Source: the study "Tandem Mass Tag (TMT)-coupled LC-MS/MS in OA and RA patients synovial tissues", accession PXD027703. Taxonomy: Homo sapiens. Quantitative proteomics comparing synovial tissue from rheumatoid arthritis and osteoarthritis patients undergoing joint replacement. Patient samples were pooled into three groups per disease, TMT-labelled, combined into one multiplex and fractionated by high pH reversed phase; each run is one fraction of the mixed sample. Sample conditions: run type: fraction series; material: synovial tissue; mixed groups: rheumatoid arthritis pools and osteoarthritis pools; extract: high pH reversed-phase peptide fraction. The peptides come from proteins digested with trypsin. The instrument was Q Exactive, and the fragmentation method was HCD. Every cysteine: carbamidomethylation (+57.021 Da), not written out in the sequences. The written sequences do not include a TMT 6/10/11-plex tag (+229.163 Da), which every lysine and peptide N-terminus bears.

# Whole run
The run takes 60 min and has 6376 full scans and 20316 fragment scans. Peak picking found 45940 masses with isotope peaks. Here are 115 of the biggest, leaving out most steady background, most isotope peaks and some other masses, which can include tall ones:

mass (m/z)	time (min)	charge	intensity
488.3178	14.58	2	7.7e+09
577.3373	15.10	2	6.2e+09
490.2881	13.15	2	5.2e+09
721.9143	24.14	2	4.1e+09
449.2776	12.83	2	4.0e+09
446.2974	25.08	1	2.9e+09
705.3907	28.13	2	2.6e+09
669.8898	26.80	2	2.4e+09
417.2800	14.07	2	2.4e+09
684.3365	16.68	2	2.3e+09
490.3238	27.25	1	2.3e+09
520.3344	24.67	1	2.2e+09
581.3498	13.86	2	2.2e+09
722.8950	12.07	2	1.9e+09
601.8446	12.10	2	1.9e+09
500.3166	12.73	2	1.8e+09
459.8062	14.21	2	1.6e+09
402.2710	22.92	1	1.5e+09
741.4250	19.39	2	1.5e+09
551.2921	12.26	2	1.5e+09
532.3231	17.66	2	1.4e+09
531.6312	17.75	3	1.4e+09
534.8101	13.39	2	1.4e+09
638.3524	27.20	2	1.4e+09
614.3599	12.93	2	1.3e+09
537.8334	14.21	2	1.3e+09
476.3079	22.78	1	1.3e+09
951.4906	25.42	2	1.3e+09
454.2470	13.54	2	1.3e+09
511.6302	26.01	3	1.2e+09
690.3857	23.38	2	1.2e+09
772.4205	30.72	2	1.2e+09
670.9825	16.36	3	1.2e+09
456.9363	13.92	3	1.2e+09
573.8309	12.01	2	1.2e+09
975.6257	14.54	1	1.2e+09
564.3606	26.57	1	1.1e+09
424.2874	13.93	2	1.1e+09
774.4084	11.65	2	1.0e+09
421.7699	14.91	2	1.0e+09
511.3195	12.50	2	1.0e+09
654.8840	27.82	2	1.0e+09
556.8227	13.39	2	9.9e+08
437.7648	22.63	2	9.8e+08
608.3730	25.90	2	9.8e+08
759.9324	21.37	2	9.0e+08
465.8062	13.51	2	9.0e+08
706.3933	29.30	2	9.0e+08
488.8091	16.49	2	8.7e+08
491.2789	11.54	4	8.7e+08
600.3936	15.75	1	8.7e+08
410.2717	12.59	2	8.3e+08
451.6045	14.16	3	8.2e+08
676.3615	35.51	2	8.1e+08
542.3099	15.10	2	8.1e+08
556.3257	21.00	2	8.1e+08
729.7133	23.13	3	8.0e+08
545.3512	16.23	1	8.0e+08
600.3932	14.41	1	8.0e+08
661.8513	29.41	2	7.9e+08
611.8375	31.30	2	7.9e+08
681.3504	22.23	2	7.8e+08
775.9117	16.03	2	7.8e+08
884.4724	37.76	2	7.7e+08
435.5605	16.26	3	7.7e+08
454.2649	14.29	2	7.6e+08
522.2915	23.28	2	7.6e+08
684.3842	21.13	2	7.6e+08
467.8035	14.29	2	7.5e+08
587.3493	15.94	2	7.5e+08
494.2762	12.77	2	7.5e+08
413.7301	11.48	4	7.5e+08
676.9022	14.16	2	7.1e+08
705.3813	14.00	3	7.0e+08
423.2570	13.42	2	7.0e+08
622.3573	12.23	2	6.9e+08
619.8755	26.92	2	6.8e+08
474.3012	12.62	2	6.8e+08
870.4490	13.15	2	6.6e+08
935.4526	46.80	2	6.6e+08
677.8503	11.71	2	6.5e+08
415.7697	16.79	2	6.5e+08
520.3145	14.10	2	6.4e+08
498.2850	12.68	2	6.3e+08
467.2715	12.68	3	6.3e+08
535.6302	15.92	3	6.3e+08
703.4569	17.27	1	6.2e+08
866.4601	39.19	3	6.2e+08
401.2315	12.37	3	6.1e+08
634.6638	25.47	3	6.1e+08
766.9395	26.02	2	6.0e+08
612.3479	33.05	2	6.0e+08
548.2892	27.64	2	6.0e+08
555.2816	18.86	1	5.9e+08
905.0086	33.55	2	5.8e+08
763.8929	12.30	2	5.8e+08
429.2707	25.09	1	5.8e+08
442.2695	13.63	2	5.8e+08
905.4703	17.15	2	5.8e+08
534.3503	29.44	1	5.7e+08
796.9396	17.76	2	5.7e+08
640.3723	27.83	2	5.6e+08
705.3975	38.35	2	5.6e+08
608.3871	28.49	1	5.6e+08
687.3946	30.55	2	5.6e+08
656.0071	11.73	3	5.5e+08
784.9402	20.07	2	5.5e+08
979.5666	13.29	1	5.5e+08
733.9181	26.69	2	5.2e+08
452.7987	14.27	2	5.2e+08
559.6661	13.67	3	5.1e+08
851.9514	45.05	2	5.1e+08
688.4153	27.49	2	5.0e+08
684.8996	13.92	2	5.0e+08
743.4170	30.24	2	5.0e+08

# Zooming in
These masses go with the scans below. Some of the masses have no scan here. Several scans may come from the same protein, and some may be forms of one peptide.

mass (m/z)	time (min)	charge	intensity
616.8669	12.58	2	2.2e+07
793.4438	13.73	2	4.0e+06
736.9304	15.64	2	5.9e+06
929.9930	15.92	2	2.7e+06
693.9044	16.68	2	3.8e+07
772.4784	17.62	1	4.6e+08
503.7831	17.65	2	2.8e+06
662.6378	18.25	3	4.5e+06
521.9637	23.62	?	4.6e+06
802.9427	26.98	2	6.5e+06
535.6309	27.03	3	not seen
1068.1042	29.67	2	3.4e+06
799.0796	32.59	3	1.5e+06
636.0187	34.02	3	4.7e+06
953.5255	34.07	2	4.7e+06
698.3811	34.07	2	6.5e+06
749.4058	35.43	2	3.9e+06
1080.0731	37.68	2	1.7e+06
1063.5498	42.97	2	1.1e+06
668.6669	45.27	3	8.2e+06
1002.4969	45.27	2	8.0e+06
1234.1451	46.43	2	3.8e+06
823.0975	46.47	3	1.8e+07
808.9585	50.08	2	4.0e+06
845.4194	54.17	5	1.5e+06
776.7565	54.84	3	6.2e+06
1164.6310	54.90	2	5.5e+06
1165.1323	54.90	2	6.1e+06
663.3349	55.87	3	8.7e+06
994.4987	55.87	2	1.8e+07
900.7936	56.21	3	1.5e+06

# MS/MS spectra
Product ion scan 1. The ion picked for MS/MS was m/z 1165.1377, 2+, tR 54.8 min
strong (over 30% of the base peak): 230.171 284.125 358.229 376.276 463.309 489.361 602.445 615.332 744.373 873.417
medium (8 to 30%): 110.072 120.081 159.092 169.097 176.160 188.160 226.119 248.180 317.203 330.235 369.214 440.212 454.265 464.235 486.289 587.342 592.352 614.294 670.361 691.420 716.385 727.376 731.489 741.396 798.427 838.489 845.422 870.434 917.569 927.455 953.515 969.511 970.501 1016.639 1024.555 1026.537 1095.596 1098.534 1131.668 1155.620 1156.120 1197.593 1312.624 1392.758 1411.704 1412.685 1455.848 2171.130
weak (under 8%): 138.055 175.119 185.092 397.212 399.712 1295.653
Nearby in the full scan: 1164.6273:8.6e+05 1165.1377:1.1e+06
Top candidate: QQEEEPQVDVWELLK with an M+1 precursor (prob. 99%)
Source protein: Myosin-binding protein C, slow-type (MYBPC1, Q00872)
Fragment matches: 376.276 [y1] | 489.361 [y2] | 602.445 [y3] | 731.489 [y4] | 917.569 [y5] | 1016.639 [y6] | 1131.668 [y7] | 1455.848 [y10] | 358.229 [b1] | 486.289 [b2] | 615.332 [b3] | 744.373 [b4] | 873.417 [b5] | 1098.534 [b7] | 1197.593 [b8] | 1312.624 [b9] | 1411.704 [b10] | 330.235 [a1] | 587.342 [a3] | 716.385 [a4] | 845.422 [a5] | 1155.620 [parent-H2O++] | 1156.120 [parent-NH3++] | 226.119 [int(PQ)] | 440.212 [int(PQVD)] | 159.092 [Imm-W] | 230.171 [intact tag]

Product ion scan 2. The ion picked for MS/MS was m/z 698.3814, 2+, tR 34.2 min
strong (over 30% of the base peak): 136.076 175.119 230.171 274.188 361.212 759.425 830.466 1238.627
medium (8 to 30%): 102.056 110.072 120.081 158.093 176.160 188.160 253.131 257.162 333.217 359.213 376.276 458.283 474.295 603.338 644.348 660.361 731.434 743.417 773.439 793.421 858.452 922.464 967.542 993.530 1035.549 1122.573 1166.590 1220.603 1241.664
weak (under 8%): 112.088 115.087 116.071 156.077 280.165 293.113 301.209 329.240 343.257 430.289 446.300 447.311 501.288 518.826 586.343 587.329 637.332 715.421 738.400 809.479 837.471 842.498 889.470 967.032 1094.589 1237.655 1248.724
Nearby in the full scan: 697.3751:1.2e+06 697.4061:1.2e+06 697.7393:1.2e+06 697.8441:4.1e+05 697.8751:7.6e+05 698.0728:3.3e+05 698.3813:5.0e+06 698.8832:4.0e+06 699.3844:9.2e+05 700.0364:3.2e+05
Top candidate: MIEGVAYEVR (prob. 99%)
Source protein: Myosin-binding protein C, slow-type (MYBPC1, Q00872)
Fragment matches: 175.119 [y1] | 274.188 [y2] | 637.332 [y5] | 793.421 [y7] | 922.464 [y8] | 1035.549 [y9] | 361.212 [b1] | 474.295 [b2] | 603.338 [b3] | 660.361 [b4] | 759.425 [b5] | 830.466 [b6] | 993.530 [b7] | 1122.573 [b8] | 158.093 [y1-NH3] | 257.162 [y2-NH3] | 333.217 [a1] | 446.300 [a2] | 731.434 [a5] | 293.113 [int(YE)] | 102.056 [Imm-E] | 112.088 [Imm-R-NH3] | 136.076 [Imm-Y] | 230.171 [intact tag]

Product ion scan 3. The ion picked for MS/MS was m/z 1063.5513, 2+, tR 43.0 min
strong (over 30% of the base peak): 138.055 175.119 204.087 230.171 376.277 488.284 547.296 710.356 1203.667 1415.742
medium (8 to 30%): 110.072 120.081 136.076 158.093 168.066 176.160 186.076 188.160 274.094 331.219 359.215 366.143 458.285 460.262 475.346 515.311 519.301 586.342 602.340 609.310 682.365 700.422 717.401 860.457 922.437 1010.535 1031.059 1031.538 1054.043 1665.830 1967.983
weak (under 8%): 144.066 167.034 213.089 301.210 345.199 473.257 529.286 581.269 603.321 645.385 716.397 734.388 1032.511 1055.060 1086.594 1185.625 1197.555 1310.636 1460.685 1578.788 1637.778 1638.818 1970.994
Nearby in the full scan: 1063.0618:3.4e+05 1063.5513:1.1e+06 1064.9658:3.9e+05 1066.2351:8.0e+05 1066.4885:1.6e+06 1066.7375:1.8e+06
Top candidate: TESYPDSSTLVIDIAER with an M+1 precursor (prob. 99%)
Source protein: Myosin-binding protein C, slow-type (MYBPC1, Q00872)
Fragment matches: 175.119 [y1] | 488.284 [y4] | 603.321 [y5] | 716.397 [y6] | 515.311 [y9++] | 1203.667 [y11] | 602.340 [y11++] | 1415.742 [y13] | 1578.788 [y14] | 1665.830 [y15] | 331.219 [b1] | 460.262 [b2] | 547.296 [b3] | 710.356 [b4] | 922.437 [b6] | 1197.555 [b9] | 1310.636 [b10] | 158.093 [y1-NH3] | 529.286 [b3-H2O] | 519.301 [a3] | 682.365 [a4] | 1054.043 [parent-H2O++] | 136.076 [Imm-Y] | 230.171 [intact tag] | 717.401 [y6 M+1]

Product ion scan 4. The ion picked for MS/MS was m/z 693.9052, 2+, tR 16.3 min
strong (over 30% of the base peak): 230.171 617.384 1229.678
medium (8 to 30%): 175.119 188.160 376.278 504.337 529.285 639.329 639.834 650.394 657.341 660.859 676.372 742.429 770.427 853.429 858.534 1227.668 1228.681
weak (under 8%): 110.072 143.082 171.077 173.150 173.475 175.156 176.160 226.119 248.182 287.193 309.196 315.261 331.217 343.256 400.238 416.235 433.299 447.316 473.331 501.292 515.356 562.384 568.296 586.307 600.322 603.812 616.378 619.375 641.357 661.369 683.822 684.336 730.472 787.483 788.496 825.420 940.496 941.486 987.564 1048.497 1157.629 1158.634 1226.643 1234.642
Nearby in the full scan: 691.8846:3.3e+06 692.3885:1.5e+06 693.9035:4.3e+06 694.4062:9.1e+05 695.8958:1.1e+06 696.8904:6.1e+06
Top candidate: N[+0.9840]SPGVPTGAK (prob. 55%); alternatively another sequence or form (prob. 45%)
Source protein: Golgin subfamily A member 2 (GOLGA2, Q08379), if the peptide is right
Fragment matches: 376.278 [y1] | 447.316 [y2] | 504.337 [y3] | 858.534 [y7] | 529.285 [b3] | 586.307 [b4] | 940.496 [b8] | 568.296 [b4-H2O] | 501.292 [a3] | 230.171 [intact tag]

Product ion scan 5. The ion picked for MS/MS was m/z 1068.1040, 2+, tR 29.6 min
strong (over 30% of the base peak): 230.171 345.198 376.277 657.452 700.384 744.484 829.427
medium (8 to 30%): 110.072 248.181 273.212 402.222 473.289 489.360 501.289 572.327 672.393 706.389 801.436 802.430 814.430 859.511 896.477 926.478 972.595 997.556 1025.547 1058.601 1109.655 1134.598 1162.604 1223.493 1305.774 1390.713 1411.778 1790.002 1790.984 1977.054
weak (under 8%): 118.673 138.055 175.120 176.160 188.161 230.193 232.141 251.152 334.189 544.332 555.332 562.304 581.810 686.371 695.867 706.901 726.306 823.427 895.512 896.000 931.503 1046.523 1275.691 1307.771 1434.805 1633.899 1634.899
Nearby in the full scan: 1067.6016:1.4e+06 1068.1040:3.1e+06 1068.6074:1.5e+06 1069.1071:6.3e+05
Top candidate: N[+0.9840]GVAQEPVHLDSPAIK with an M+1 precursor (prob. 90%)
Source protein: Alpha-1B-glycoprotein (A1BG, P04217)
Fragment matches: 376.277 [y1] | 489.360 [y2] | 657.452 [y4] | 744.484 [y5] | 859.511 [y6] | 972.595 [y7] | 1109.655 [y8] | 555.332 [y8++] | 1305.774 [y10] | 1434.805 [y11] | 1633.899 [y13] | 1790.002 [y15] | 895.512 [y15++] | 345.198 [b1] | 402.222 [b2] | 501.289 [b3] | 572.327 [b4] | 700.384 [b5] | 829.427 [b6] | 926.478 [b7] | 1025.547 [b8] | 1162.604 [b9] | 581.810 [b9++] | 1275.691 [b10] | 1390.713 [b11] | 695.867 [b11++] | 823.427 [b14++] | 473.289 [a3] | 544.332 [a4] | 672.393 [a5] | 801.436 [a6] | 997.556 [a8] | 1058.601 [parent-H2O++] | 251.152 [int(HL)] | 334.189 [int(PVH)] | 110.072 [Imm-H] | 230.171 [intact tag] | 1634.899 [y13 M+1]

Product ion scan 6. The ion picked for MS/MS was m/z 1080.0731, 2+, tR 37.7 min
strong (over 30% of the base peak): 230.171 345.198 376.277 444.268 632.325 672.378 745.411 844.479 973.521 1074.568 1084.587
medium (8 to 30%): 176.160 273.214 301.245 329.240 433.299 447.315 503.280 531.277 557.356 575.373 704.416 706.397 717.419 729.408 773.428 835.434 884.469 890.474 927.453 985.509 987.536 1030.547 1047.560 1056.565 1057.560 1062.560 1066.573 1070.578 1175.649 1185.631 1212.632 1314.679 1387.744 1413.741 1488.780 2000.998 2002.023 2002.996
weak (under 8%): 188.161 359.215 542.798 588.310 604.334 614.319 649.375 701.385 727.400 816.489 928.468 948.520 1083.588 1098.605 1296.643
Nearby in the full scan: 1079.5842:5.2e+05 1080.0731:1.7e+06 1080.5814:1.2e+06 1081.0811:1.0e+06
Top candidate: DWTLVETPPGEEQAK with an M+1 precursor (prob. 99%)
Source protein: Myosin-binding protein C, slow-type (MYBPC1, Q00872)
Fragment matches: 376.277 [y1] | 447.315 [y2] | 575.373 [y3] | 704.416 [y4] | 890.474 [y6] | 987.536 [y7] | 1084.587 [y8] | 542.798 [y8++] | 1185.631 [y9] | 1314.679 [y10] | 1413.741 [y11] | 345.198 [b1] | 531.277 [b2] | 632.325 [b3] | 745.411 [b4] | 844.479 [b5] | 973.521 [b6] | 1074.568 [b7] | 1066.573 [y8-H2O] | 614.319 [b3-H2O] | 727.400 [b4-H2O] | 1056.565 [b7-H2O] | 503.280 [a2] | 604.334 [a3] | 717.419 [a4] | 816.489 [a5] | 1070.578 [parent-H2O++] | 230.171 [intact tag] | 1057.560 [b7-H2O M+1]

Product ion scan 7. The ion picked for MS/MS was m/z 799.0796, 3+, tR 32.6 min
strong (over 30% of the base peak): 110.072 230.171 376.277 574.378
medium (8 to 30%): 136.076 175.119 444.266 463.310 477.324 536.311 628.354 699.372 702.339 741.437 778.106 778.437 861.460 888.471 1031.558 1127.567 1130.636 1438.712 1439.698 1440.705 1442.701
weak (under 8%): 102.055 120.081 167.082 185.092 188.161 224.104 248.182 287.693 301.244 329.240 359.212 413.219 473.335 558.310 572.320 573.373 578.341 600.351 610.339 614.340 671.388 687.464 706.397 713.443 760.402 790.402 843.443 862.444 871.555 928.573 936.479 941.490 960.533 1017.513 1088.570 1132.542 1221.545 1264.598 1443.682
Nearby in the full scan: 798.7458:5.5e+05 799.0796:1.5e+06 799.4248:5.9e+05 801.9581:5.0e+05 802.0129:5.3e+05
Top candidate: NLDSTTVAVHGEEIYCK with an M+1 precursor (prob. 45%); alternatively another sequence or form (prob. 55%)
Source protein: Cysteine and glycine-rich protein 1 (CSRP1, P21291), if the peptide is right
Fragment matches: 376.277 [y1] | 536.311 [y2] | 699.372 [y3] | 941.490 [y5] | 1127.567 [y7] | 1264.598 [y8] | 572.320 [b3] | 760.402 [b5] | 861.460 [b6] | 960.533 [b7] | 1031.558 [b8] | 1130.636 [b9] | 1017.513 [y16-NH3++] | 843.443 [b6-H2O] | 102.055 [Imm-E] | 110.072 [Imm-H] | 136.076 [Imm-Y] | 230.171 [intact tag]

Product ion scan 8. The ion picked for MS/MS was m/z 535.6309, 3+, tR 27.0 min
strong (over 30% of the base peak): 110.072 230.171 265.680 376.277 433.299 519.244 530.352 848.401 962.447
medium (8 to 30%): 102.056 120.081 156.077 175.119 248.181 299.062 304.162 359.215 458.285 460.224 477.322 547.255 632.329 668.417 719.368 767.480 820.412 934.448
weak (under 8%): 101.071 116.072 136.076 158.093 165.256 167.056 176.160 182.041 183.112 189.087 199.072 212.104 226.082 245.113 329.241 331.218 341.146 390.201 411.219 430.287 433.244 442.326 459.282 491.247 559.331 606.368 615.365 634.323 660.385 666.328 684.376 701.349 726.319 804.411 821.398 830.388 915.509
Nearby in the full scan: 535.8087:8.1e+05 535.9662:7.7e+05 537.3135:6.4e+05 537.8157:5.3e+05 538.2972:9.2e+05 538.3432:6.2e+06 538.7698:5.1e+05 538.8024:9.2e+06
Top candidate: CEISENIPGK (prob. 99%)
Source protein: Myosin-binding protein C, slow-type (MYBPC1, Q00872)
Fragment matches: 376.277 [y1] | 433.299 [y2] | 530.352 [y3] | 265.680 [y3++] | 390.201 [b1] | 519.244 [b2] | 632.329 [b3] | 719.368 [b4] | 848.401 [b5] | 962.447 [b6] | 701.349 [b4-H2O] | 830.388 [b5-H2O] | 491.247 [a2] | 820.412 [a5] | 934.448 [a6] | 102.056 [Imm-E] | 230.171 [intact tag]

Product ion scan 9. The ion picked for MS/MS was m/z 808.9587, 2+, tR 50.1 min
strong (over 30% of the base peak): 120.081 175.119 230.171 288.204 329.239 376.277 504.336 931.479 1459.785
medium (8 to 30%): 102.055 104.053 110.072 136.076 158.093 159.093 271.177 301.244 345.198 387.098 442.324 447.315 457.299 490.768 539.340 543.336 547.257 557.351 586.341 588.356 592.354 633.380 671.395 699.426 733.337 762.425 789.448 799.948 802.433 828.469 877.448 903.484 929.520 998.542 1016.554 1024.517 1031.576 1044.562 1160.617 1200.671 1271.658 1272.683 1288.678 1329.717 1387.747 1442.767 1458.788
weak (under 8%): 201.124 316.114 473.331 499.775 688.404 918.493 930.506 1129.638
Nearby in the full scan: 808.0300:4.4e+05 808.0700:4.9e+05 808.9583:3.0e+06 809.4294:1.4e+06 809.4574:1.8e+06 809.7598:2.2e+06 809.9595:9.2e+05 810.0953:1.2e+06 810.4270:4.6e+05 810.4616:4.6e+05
Top candidate: VQELETSLAELR (prob. 99%)
Source protein: Golgin subfamily A member 2 (GOLGA2, Q08379)
Fragment matches: 175.119 [y1] | 288.204 [y2] | 688.404 [y6] | 789.448 [y7] | 918.493 [y8] | 1031.576 [y9] | 1160.617 [y10] | 1288.678 [y11] | 329.239 [b1] | 457.299 [b2] | 586.341 [b3] | 699.426 [b4] | 828.469 [b5] | 929.520 [b6] | 1016.554 [b7] | 1129.638 [b8] | 1200.671 [b9] | 1329.717 [b10] | 158.093 [y1-NH3] | 271.177 [y2-NH3] | 1271.658 [y11-NH3] | 998.542 [b7-H2O] | 301.244 [a1] | 799.948 [parent-H2O++] | 102.055 [Imm-E] | 230.171 [intact tag]

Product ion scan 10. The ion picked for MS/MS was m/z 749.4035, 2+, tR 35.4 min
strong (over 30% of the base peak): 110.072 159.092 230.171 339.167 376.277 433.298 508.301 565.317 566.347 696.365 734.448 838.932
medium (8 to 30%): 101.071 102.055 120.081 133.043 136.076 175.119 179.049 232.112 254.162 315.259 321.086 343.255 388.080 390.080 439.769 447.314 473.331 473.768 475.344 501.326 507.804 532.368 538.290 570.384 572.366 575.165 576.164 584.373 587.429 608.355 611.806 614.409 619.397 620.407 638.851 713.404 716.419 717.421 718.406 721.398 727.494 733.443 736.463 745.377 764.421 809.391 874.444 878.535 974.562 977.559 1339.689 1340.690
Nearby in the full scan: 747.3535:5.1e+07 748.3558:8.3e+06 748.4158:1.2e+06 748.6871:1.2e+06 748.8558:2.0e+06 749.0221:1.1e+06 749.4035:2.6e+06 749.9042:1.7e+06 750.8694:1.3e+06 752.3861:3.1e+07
Top candidate: LFEDGEMAK (prob. 90%)
Source protein: Diacylglycerol kinase alpha (DGKA, P23743)
Fragment matches: 376.277 [y1] | 447.314 [y2] | 764.421 [y5] | 343.255 [b1] | 315.259 [a1] | 102.055 [Imm-E] | 120.081 [Imm-F] | 230.171 [intact tag]

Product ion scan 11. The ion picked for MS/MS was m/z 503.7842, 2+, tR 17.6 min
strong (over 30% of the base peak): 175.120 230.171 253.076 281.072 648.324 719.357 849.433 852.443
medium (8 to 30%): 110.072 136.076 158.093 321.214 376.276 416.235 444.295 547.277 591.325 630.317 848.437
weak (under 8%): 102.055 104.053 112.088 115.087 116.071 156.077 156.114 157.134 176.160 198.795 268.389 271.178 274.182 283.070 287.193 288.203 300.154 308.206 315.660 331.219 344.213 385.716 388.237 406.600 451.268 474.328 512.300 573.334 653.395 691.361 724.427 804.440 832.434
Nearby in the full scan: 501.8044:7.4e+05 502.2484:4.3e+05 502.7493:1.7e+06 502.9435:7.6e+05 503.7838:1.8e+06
Top candidate: GEMTALR (prob. 99%)
Source protein: Cytoplasmic dynein 1 heavy chain 1 (DYNC1H1, Q14204)
Fragment matches: 175.120 [y1] | 288.203 [y2] | 591.325 [y5] | 287.193 [b1] | 416.235 [b2] | 547.277 [b3] | 648.324 [b4] | 719.357 [b5] | 832.434 [b6] | 158.093 [y1-NH3] | 271.178 [y2-NH3] | 630.317 [b4-H2O] | 388.237 [a2] | 691.361 [a5] | 102.055 [Imm-E] | 104.053 [Imm-M] | 112.088 [Imm-R-NH3] | 230.171 [intact tag]

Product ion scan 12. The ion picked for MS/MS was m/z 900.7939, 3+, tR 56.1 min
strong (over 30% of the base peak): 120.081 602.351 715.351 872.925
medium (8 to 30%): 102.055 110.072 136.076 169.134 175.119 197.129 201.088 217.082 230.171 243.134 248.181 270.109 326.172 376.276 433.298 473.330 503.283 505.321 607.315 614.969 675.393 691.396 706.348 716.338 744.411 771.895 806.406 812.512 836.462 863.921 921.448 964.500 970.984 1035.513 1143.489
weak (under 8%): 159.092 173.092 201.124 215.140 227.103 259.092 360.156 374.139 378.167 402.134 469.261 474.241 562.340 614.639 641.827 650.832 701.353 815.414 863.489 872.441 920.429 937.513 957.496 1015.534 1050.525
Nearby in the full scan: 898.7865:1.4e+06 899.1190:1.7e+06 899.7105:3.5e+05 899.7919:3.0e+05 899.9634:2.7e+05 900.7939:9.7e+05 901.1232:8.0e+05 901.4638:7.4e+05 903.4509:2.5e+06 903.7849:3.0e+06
Top candidate: SWVPHTFESELSDPVELLVAES (prob. 99%)
Source protein: Alpha-1B-glycoprotein (A1BG, P04217)
Fragment matches: 503.283 [b2] | 602.351 [b3] | 836.462 [b5] | 937.513 [b6] | 469.261 [b6++] | 607.315 [b8++] | 650.832 [b9++] | 715.351 [b10++] | 771.895 [b11++] | 815.414 [b12++] | 872.925 [b13++] | 921.448 [b14++] | 970.984 [b15++] | 1035.513 [b16++] | 217.082 [y2-H2O] | 641.827 [b9-H2O++] | 706.348 [b10-H2O++] | 806.406 [b12-H2O++] | 863.921 [b13-H2O++] | 169.134 [int(VP-CO)] | 173.092 [int(AE-CO)] | 197.129 [int(VP)] | 201.088 [int(AE)] | 201.124 [int(LS)] | 215.140 [int(EL-CO)] | 243.134 [int(EL)] | 326.172 [int(PVE)] | 360.156 [int(TFE-H2O)] | 378.167 [int(TFE)] | 102.055 [Imm-E] | 110.072 [Imm-H] | 120.081 [Imm-F] | 159.092 [Imm-W] | 230.171 [intact tag]

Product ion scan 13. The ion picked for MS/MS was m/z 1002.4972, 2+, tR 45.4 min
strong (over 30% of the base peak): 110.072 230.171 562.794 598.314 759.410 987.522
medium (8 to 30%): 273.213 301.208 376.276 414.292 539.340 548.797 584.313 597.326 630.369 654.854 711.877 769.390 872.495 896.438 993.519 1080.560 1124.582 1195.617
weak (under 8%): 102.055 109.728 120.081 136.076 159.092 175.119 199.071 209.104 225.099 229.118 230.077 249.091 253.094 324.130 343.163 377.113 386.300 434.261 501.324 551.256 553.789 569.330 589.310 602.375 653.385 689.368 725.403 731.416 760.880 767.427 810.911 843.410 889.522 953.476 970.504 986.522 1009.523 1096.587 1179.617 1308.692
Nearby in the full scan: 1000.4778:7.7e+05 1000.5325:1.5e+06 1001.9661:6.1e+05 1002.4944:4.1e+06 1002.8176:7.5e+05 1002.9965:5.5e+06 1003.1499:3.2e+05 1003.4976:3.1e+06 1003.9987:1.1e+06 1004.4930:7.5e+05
Top candidate: AISEELDHALNDM[+15.9949]TSI (prob. 99%)
Source protein: Tropomyosin alpha-1 chain (TPM1, P09493) (or a close relative)
Fragment matches: 301.208 [b1] | 414.292 [b2] | 501.324 [b3] | 630.369 [b4] | 759.410 [b5] | 872.495 [b6] | 987.522 [b7] | 1124.582 [b8] | 562.794 [b8++] | 1195.617 [b9] | 598.314 [b9++] | 1308.692 [b10] | 654.854 [b10++] | 711.877 [b11++] | 769.390 [b12++] | 953.476 [y9-CH4SO] | 553.789 [b8-H2O++] | 589.310 [b9-H2O++] | 760.880 [b12-NH3++] | 273.213 [a1] | 386.300 [a2] | 602.375 [a4] | 731.416 [a5] | 1096.587 [a8] | 209.104 [int(HA)] | 225.099 [int(DH-CO)] | 229.118 [int(LD)] | 230.077 [int(ND)] | 249.091 [int(M[+15.9949]T)] | 253.094 [int(DH)] | 324.130 [int(DHA)] | 343.163 [int(LND)] | 377.113 [int(NDM[+15.9949])] | 102.055 [Imm-E] | 110.072 [Imm-H] | 230.171 [intact tag]

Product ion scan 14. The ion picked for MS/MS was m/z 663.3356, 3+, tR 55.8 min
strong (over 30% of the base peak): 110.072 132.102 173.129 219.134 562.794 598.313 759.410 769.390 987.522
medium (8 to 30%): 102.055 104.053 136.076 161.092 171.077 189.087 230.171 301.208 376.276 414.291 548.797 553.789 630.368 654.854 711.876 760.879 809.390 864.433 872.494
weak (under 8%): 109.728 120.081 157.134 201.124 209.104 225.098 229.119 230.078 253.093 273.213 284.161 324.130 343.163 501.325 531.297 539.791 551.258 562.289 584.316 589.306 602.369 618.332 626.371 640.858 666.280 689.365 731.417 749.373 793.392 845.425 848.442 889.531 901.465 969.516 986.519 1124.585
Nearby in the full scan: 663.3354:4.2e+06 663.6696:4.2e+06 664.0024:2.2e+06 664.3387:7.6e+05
Compared with scan 13, this peptide measures about 15.99 Da lighter. Recurring here: that scan's b6, b7, b8, b8++, b9++, b10++, b11++ and b12++.
Top candidate: AISEELDHALNDMTSI (prob. 99%)
Source protein: Tropomyosin alpha-1 chain (TPM1, P09493) (or a close relative)
Fragment matches: 132.102 [y1] | 219.134 [y2] | 301.208 [b1] | 414.291 [b2] | 501.325 [b3] | 630.368 [b4] | 759.410 [b5] | 872.494 [b6] | 987.522 [b7] | 1124.585 [b8] | 562.794 [b8++] | 598.313 [b9++] | 654.854 [b10++] | 711.876 [b11++] | 769.390 [b12++] | 201.124 [y2-H2O] | 969.516 [b7-H2O] | 553.789 [b8-H2O++] | 589.306 [b9-H2O++] | 760.879 [b12-NH3++] | 273.213 [a1] | 602.369 [a4] | 731.417 [a5] | 161.092 [int(TS-CO)] | 171.077 [int(TS-H2O)] | 189.087 [int(TS)] | 209.104 [int(HA)] | 225.098 [int(DH-CO)] | 229.119 [int(LD)] | 230.078 [int(ND)] | 253.093 [int(DH)] | 324.130 [int(DHA)] | 343.163 [int(LND)] | 102.055 [Imm-E] | 104.053 [Imm-M] | 110.072 [Imm-H] | 230.171 [intact tag]

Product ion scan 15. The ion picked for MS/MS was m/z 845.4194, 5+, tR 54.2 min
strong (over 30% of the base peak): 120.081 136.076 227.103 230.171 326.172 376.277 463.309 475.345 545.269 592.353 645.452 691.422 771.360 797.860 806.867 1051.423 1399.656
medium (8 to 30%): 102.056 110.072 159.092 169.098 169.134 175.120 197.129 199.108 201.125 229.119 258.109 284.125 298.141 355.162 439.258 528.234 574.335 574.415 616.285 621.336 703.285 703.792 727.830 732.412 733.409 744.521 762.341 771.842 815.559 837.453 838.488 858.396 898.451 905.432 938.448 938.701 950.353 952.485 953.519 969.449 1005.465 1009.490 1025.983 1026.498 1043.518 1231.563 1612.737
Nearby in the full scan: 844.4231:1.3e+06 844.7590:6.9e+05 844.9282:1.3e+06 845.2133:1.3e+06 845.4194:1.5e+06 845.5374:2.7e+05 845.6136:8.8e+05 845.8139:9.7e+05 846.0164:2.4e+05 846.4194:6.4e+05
Top candidate: LHDNQN[+0.9840]GWSGDSAPVELILSDETLPAPEFSPEPESGR with an M+2 precursor (prob. 85%); alternatively another sequence or form (prob. 15%)
Source protein: Alpha-1B-glycoprotein (A1BG, P04217)
Fragment matches: 175.120 [y1] | 545.269 [y5] | 771.360 [y7] | 858.396 [y8] | 1005.465 [y9] | 1231.563 [y11] | 616.285 [y11++] | 1399.656 [y13] | 837.453 [b5] | 1009.490 [b7] | 727.830 [b11++] | 1612.737 [b13] | 806.867 [b13++] | 969.449 [b16++] | 1025.983 [b17++] | 762.341 [b12-H2O++] | 797.860 [b13-H2O++] | 298.141 [int(APE)] | 326.172 [int(PVE)] | 439.258 [int(PVEL)] | 102.056 [Imm-E] | 110.072 [Imm-H] | 120.081 [Imm-F] | 159.092 [Imm-W] | 230.171 [intact tag]

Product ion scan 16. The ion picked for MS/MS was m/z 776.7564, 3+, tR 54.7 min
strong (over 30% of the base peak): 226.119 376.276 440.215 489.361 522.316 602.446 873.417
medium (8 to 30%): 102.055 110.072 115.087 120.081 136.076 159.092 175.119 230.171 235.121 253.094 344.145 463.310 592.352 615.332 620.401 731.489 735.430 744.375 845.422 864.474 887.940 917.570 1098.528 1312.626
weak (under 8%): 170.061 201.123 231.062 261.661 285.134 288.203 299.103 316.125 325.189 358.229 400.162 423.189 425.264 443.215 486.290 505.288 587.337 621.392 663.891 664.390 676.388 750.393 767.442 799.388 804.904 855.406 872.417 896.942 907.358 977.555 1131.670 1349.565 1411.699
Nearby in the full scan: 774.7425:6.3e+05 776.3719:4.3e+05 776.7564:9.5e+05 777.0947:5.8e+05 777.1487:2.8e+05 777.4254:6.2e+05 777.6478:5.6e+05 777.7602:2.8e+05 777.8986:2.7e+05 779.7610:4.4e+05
Top candidate: QQEEEPQVDVWELLK (prob. 99%)
Source protein: Myosin-binding protein C, slow-type (MYBPC1, Q00872)
Fragment matches: 376.276 [y1] | 489.361 [y2] | 602.446 [y3] | 731.489 [y4] | 917.570 [y5] | 1131.670 [y7] | 358.229 [b1] | 486.290 [b2] | 615.332 [b3] | 744.375 [b4] | 873.417 [b5] | 1098.528 [b7] | 1312.626 [b9] | 1411.699 [b10] | 855.406 [b5-H2O] | 587.337 [a3] | 845.422 [a5] | 226.119 [int(PQ)] | 325.189 [int(PQV)] | 440.215 [int(PQVD)] | 102.055 [Imm-E] | 159.092 [Imm-W] | 230.171 [intact tag]

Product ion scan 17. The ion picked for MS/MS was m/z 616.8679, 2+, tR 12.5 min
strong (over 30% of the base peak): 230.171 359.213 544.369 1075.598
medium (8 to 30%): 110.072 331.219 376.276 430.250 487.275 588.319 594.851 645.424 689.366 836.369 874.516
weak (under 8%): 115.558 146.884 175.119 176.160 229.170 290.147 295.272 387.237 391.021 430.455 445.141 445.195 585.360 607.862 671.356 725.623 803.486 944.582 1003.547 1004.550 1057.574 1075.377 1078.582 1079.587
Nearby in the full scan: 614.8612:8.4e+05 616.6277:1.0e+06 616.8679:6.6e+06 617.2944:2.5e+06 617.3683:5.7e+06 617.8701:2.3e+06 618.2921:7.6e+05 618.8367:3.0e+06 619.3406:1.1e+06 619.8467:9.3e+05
Top candidate: EAGTTPAK (prob. 99%)
Source protein: Myosin-binding protein C, slow-type (MYBPC1, Q00872)
Fragment matches: 376.276 [y1] | 544.369 [y3] | 645.424 [y4] | 803.486 [y6] | 874.516 [y7] | 359.213 [b1] | 430.250 [b2] | 487.275 [b3] | 588.319 [b4] | 689.366 [b5] | 671.356 [b5-H2O] | 331.219 [a1] | 607.862 [parent-H2O++] | 230.171 [intact tag]

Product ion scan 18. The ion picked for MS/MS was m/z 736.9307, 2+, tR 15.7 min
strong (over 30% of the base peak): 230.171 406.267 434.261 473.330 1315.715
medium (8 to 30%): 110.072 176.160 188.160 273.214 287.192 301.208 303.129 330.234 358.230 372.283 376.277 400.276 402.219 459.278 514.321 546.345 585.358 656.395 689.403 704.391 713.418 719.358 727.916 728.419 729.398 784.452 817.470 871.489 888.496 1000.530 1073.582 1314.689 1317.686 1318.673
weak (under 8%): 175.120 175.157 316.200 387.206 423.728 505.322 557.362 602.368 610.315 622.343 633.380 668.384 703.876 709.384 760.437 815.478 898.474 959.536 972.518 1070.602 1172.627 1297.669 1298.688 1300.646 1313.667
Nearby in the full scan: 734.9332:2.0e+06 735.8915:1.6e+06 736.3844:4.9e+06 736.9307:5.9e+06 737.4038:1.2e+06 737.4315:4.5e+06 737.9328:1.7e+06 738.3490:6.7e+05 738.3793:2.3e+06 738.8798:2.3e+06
Top candidate: AVNAAGASEPK (prob. 99%)
Source protein: Myosin-binding protein C, slow-type (MYBPC1, Q00872)
Fragment matches: 376.277 [y1] | 473.330 [y2] | 602.368 [y3] | 689.403 [y4] | 760.437 [y5] | 817.470 [y6] | 888.496 [y7] | 959.536 [y8] | 1073.582 [y9] | 301.208 [b1] | 400.276 [b2] | 514.321 [b3] | 585.358 [b4] | 656.395 [b5] | 713.418 [b6] | 784.452 [b7] | 871.489 [b8] | 1000.530 [b9] | 273.214 [a1] | 372.283 [a2] | 557.362 [a4] | 727.916 [parent-H2O++] | 728.419 [parent-NH3++] | 230.171 [intact tag]

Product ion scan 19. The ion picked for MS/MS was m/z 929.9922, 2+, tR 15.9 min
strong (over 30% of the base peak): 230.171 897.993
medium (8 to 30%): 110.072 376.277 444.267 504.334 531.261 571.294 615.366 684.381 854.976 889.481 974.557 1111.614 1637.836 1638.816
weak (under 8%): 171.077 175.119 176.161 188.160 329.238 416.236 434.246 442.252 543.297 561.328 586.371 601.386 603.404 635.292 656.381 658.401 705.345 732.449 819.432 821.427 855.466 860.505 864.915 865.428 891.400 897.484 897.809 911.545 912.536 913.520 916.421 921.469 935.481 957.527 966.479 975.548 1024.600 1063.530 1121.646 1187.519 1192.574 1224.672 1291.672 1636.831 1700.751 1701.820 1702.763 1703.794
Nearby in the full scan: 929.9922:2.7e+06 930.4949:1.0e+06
Top candidate: M[+15.9949]EELHNQEVQK (prob. 99%)
Source protein: Non-POU domain-containing octamer-binding protein (NONO, Q15233)
Fragment matches: 376.277 [y1] | 504.334 [y2] | 603.404 [y3] | 732.449 [y4] | 860.505 [y5] | 974.557 [y6] | 1111.614 [y7] | 1224.672 [y8] | 635.292 [b3] | 586.371 [y3-NH3] | 957.527 [y6-NH3] | 442.252 [b2-CH4SO] | 571.294 [b3-CH4SO] | 684.381 [b4-CH4SO] | 935.481 [b6-CH4SO] | 1192.574 [b8-CH4SO] | 897.993 [parent-CH4SO++] | 921.469 [parent-NH3++] | 110.072 [Imm-H] | 230.171 [intact tag]

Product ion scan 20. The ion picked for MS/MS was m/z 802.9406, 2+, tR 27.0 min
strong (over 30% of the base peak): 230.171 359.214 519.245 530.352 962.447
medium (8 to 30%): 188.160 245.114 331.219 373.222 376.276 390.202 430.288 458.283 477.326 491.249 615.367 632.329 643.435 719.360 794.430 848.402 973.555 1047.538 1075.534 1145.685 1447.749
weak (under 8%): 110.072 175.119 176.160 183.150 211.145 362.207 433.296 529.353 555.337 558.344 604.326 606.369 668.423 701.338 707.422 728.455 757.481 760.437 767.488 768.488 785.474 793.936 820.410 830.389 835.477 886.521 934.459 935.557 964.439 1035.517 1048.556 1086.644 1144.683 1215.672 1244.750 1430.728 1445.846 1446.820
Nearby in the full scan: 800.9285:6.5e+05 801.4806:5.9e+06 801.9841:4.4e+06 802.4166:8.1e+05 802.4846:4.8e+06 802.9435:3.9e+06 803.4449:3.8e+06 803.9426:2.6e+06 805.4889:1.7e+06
The same neutral mass as scan 8, in a different charge state and at about the same time. Recurring here: that scan's b2, b3, b4, b5, b6, y1, y2 and y3.
Top candidate: CEISENIPGK (prob. 99%)
Source protein: Myosin-binding protein C, slow-type (MYBPC1, Q00872)
Fragment matches: 376.276 [y1] | 433.296 [y2] | 530.352 [y3] | 643.435 [y4] | 757.481 [y5] | 886.521 [y6] | 973.555 [y7] | 1086.644 [y8] | 1215.672 [y9] | 390.202 [b1] | 519.245 [b2] | 632.329 [b3] | 719.360 [b4] | 848.402 [b5] | 962.447 [b6] | 1075.534 [b7] | 830.389 [b5-H2O] | 362.207 [a1] | 491.249 [a2] | 820.410 [a5] | 934.459 [a6] | 1047.538 [a7] | 793.936 [parent-H2O++] | 794.430 [parent-NH3++] | 183.150 [int(IP-CO)] | 211.145 [int(IP)] | 230.171 [intact tag]

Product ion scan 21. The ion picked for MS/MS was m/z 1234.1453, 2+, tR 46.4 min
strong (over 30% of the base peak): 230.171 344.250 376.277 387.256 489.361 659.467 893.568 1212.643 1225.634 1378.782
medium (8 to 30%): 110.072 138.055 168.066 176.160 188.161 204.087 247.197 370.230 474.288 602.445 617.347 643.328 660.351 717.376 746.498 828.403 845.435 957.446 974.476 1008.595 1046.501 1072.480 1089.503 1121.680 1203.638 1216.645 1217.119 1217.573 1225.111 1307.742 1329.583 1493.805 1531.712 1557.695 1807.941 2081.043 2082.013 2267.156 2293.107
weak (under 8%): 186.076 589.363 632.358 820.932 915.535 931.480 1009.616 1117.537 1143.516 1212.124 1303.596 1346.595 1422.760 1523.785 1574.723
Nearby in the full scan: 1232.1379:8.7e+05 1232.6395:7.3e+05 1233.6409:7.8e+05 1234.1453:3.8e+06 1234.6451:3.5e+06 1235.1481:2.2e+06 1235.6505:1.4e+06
Top candidate: R[+0.9840]SGEGQEDAGELDFSGLLK (prob. 90%)
Source protein: Myosin-binding protein C, slow-type (MYBPC1, Q00872)
Fragment matches: 376.277 [y1] | 489.361 [y2] | 602.445 [y3] | 659.467 [y4] | 746.498 [y5] | 893.568 [y6] | 1008.595 [y7] | 1121.680 [y8] | 1307.742 [y10] | 1378.782 [y11] | 1493.805 [y12] | 1807.941 [y15] | 2081.043 [y18] | 387.256 [b1] | 474.288 [b2] | 660.351 [b4] | 717.376 [b5] | 845.435 [b6] | 974.476 [b7] | 1089.503 [b8] | 1217.573 [b10] | 1346.595 [b11] | 1574.723 [b13] | 1046.501 [b18++] | 617.347 [y9-NH3++] | 643.328 [b4-NH3] | 828.403 [b6-NH3] | 957.446 [b7-NH3] | 1072.480 [b8-NH3] | 1143.516 [b9-NH3] | 1329.583 [b11-NH3] | 1557.695 [b13-NH3] | 632.358 [a4] | 1225.634 [parent-NH3++] | 230.171 [intact tag]

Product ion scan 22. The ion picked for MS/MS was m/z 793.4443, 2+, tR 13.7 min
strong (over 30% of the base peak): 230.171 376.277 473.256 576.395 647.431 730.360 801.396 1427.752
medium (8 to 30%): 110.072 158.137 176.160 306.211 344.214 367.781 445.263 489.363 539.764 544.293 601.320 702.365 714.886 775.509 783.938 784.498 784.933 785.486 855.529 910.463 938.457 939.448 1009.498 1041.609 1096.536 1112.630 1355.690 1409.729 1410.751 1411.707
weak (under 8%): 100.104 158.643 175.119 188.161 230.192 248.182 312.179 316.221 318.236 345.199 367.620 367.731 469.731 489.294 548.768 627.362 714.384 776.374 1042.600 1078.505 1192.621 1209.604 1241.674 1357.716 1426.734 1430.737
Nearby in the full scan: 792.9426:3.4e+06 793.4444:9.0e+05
Top candidate: NEAGEAHASIK with an M+1 precursor (prob. 99%)
Source protein: Myosin-binding protein C, slow-type (MYBPC1, Q00872)
Fragment matches: 376.277 [y1] | 489.363 [y2] | 576.395 [y3] | 647.431 [y4] | 784.498 [y5] | 855.529 [y6] | 1112.630 [y9] | 1241.674 [y10] | 344.214 [b1] | 473.256 [b2] | 544.293 [b3] | 601.320 [b4] | 730.360 [b5] | 801.396 [b6] | 938.457 [b7] | 469.731 [b7++] | 1009.498 [b8] | 1096.536 [b9] | 548.768 [b9++] | 1209.604 [b10] | 1078.505 [b9-H2O] | 539.764 [b9-H2O++] | 316.221 [a1] | 445.263 [a2] | 702.365 [a5] | 910.463 [a7] | 783.938 [parent-H2O++] | 110.072 [Imm-H] | 230.171 [intact tag]

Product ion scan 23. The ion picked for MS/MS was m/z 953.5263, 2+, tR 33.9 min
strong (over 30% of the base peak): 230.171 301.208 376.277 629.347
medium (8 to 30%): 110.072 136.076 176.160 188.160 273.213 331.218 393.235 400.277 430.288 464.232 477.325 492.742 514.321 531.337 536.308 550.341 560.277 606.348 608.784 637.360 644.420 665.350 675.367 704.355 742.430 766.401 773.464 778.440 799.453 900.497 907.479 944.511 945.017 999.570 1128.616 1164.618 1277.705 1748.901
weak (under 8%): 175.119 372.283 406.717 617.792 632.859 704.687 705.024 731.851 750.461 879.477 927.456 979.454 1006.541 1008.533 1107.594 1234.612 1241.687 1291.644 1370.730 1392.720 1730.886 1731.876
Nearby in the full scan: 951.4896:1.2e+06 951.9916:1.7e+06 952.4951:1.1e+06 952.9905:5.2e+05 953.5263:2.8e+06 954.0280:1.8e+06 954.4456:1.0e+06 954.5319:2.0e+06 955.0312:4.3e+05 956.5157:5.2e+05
Top candidate: AVNDLGTVEIECK (prob. 99%)
Source protein: Myosin-binding protein C, slow-type (MYBPC1, Q00872)
Fragment matches: 376.277 [y1] | 536.308 [y2] | 665.350 [y3] | 778.440 [y4] | 907.479 [y5] | 1006.541 [y6] | 1107.594 [y7] | 1164.618 [y8] | 1277.705 [y9] | 1392.720 [y10] | 301.208 [b1] | 400.277 [b2] | 514.321 [b3] | 629.347 [b4] | 742.430 [b5] | 799.453 [b6] | 900.497 [b7] | 999.570 [b8] | 1128.616 [b9] | 1241.687 [b10] | 1370.730 [b11] | 273.213 [a1] | 372.283 [a2] | 944.511 [parent-H2O++] | 945.017 [parent-NH3++] | 230.171 [intact tag]

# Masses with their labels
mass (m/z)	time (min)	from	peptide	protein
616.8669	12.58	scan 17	EAGTTPAK	MYBPC1
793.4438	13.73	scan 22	NEAGEAHASIK with an M+1 precursor	MYBPC1
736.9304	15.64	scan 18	AVNAAGASEPK	MYBPC1
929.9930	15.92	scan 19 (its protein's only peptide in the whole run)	M[+15.9949]EELHNQEVQK	NONO (rests on one peptide)
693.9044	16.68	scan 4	N[+0.9840]SPGVPTGAK (uncertain)	GOLGA2, if the peptide is right
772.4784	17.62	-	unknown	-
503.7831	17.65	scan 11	GEMTALR	DYNC1H1
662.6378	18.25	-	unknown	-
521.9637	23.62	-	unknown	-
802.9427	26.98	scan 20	CEISENIPGK	MYBPC1
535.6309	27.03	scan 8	CEISENIPGK	MYBPC1
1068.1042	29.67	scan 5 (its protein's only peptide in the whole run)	N[+0.9840]GVAQEPVHLDSPAIK with an M+1 precursor	A1BG (rests on one peptide)
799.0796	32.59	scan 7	NLDSTTVAVHGEEIYCK with an M+1 precursor (only a guess)	CSRP1, if the peptide is right
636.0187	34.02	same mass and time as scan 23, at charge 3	AVNDLGTVEIECK	MYBPC1
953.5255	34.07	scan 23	AVNDLGTVEIECK	MYBPC1
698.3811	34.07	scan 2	MIEGVAYEVR	MYBPC1
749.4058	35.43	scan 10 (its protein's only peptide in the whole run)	LFEDGEMAK	DGKA (rests on one peptide)
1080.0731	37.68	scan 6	DWTLVETPPGEEQAK with an M+1 precursor	MYBPC1
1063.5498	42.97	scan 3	TESYPDSSTLVIDIAER with an M+1 precursor	MYBPC1
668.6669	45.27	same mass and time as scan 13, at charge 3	AISEELDHALNDM[+15.9949]TSI	TPM1 (or a close relative)
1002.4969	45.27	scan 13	AISEELDHALNDM[+15.9949]TSI	TPM1 (or a close relative)
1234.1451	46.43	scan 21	R[+0.9840]SGEGQEDAGELDFSGLLK	MYBPC1
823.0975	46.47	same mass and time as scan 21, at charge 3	R[+0.9840]SGEGQEDAGELDFSGLLK	MYBPC1
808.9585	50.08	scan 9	VQELETSLAELR	GOLGA2
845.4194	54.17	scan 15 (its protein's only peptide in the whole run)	LHDNQN[+0.9840]GWSGDSAPVELILSDETLPAPEFSPEPESGR with an M+2 precursor	A1BG (rests on one peptide)
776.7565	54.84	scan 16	QQEEEPQVDVWELLK	MYBPC1
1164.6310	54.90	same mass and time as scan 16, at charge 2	QQEEEPQVDVWELLK	MYBPC1
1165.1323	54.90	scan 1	QQEEEPQVDVWELLK with an M+1 precursor	MYBPC1
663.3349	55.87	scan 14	AISEELDHALNDMTSI	TPM1 (or a close relative)
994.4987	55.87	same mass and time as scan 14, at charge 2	AISEELDHALNDMTSI	TPM1 (or a close relative)
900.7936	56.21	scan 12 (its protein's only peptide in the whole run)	SWVPHTFESELSDPVELLVAES	A1BG (rests on one peptide)

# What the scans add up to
- Scans 1, 2, 3, 6, 8, 16, 17, 18, 20, 21, 22 and 23: 10 peptides of Myosin-binding protein C, slow-type (MYBPC1, Q00872). These scans cover residues 27-49, 177-195, 201-215, 454-463, 575-591, 603-613, 684-693, 812-822 and 1121-1133 of its 1141 residues.
- Scans 5, 12 and 15: 3 peptides of Alpha-1B-glycoprotein (A1BG, P04217). These scans cover residues 63-78, 283-319 and 474-495 of its 495 residues.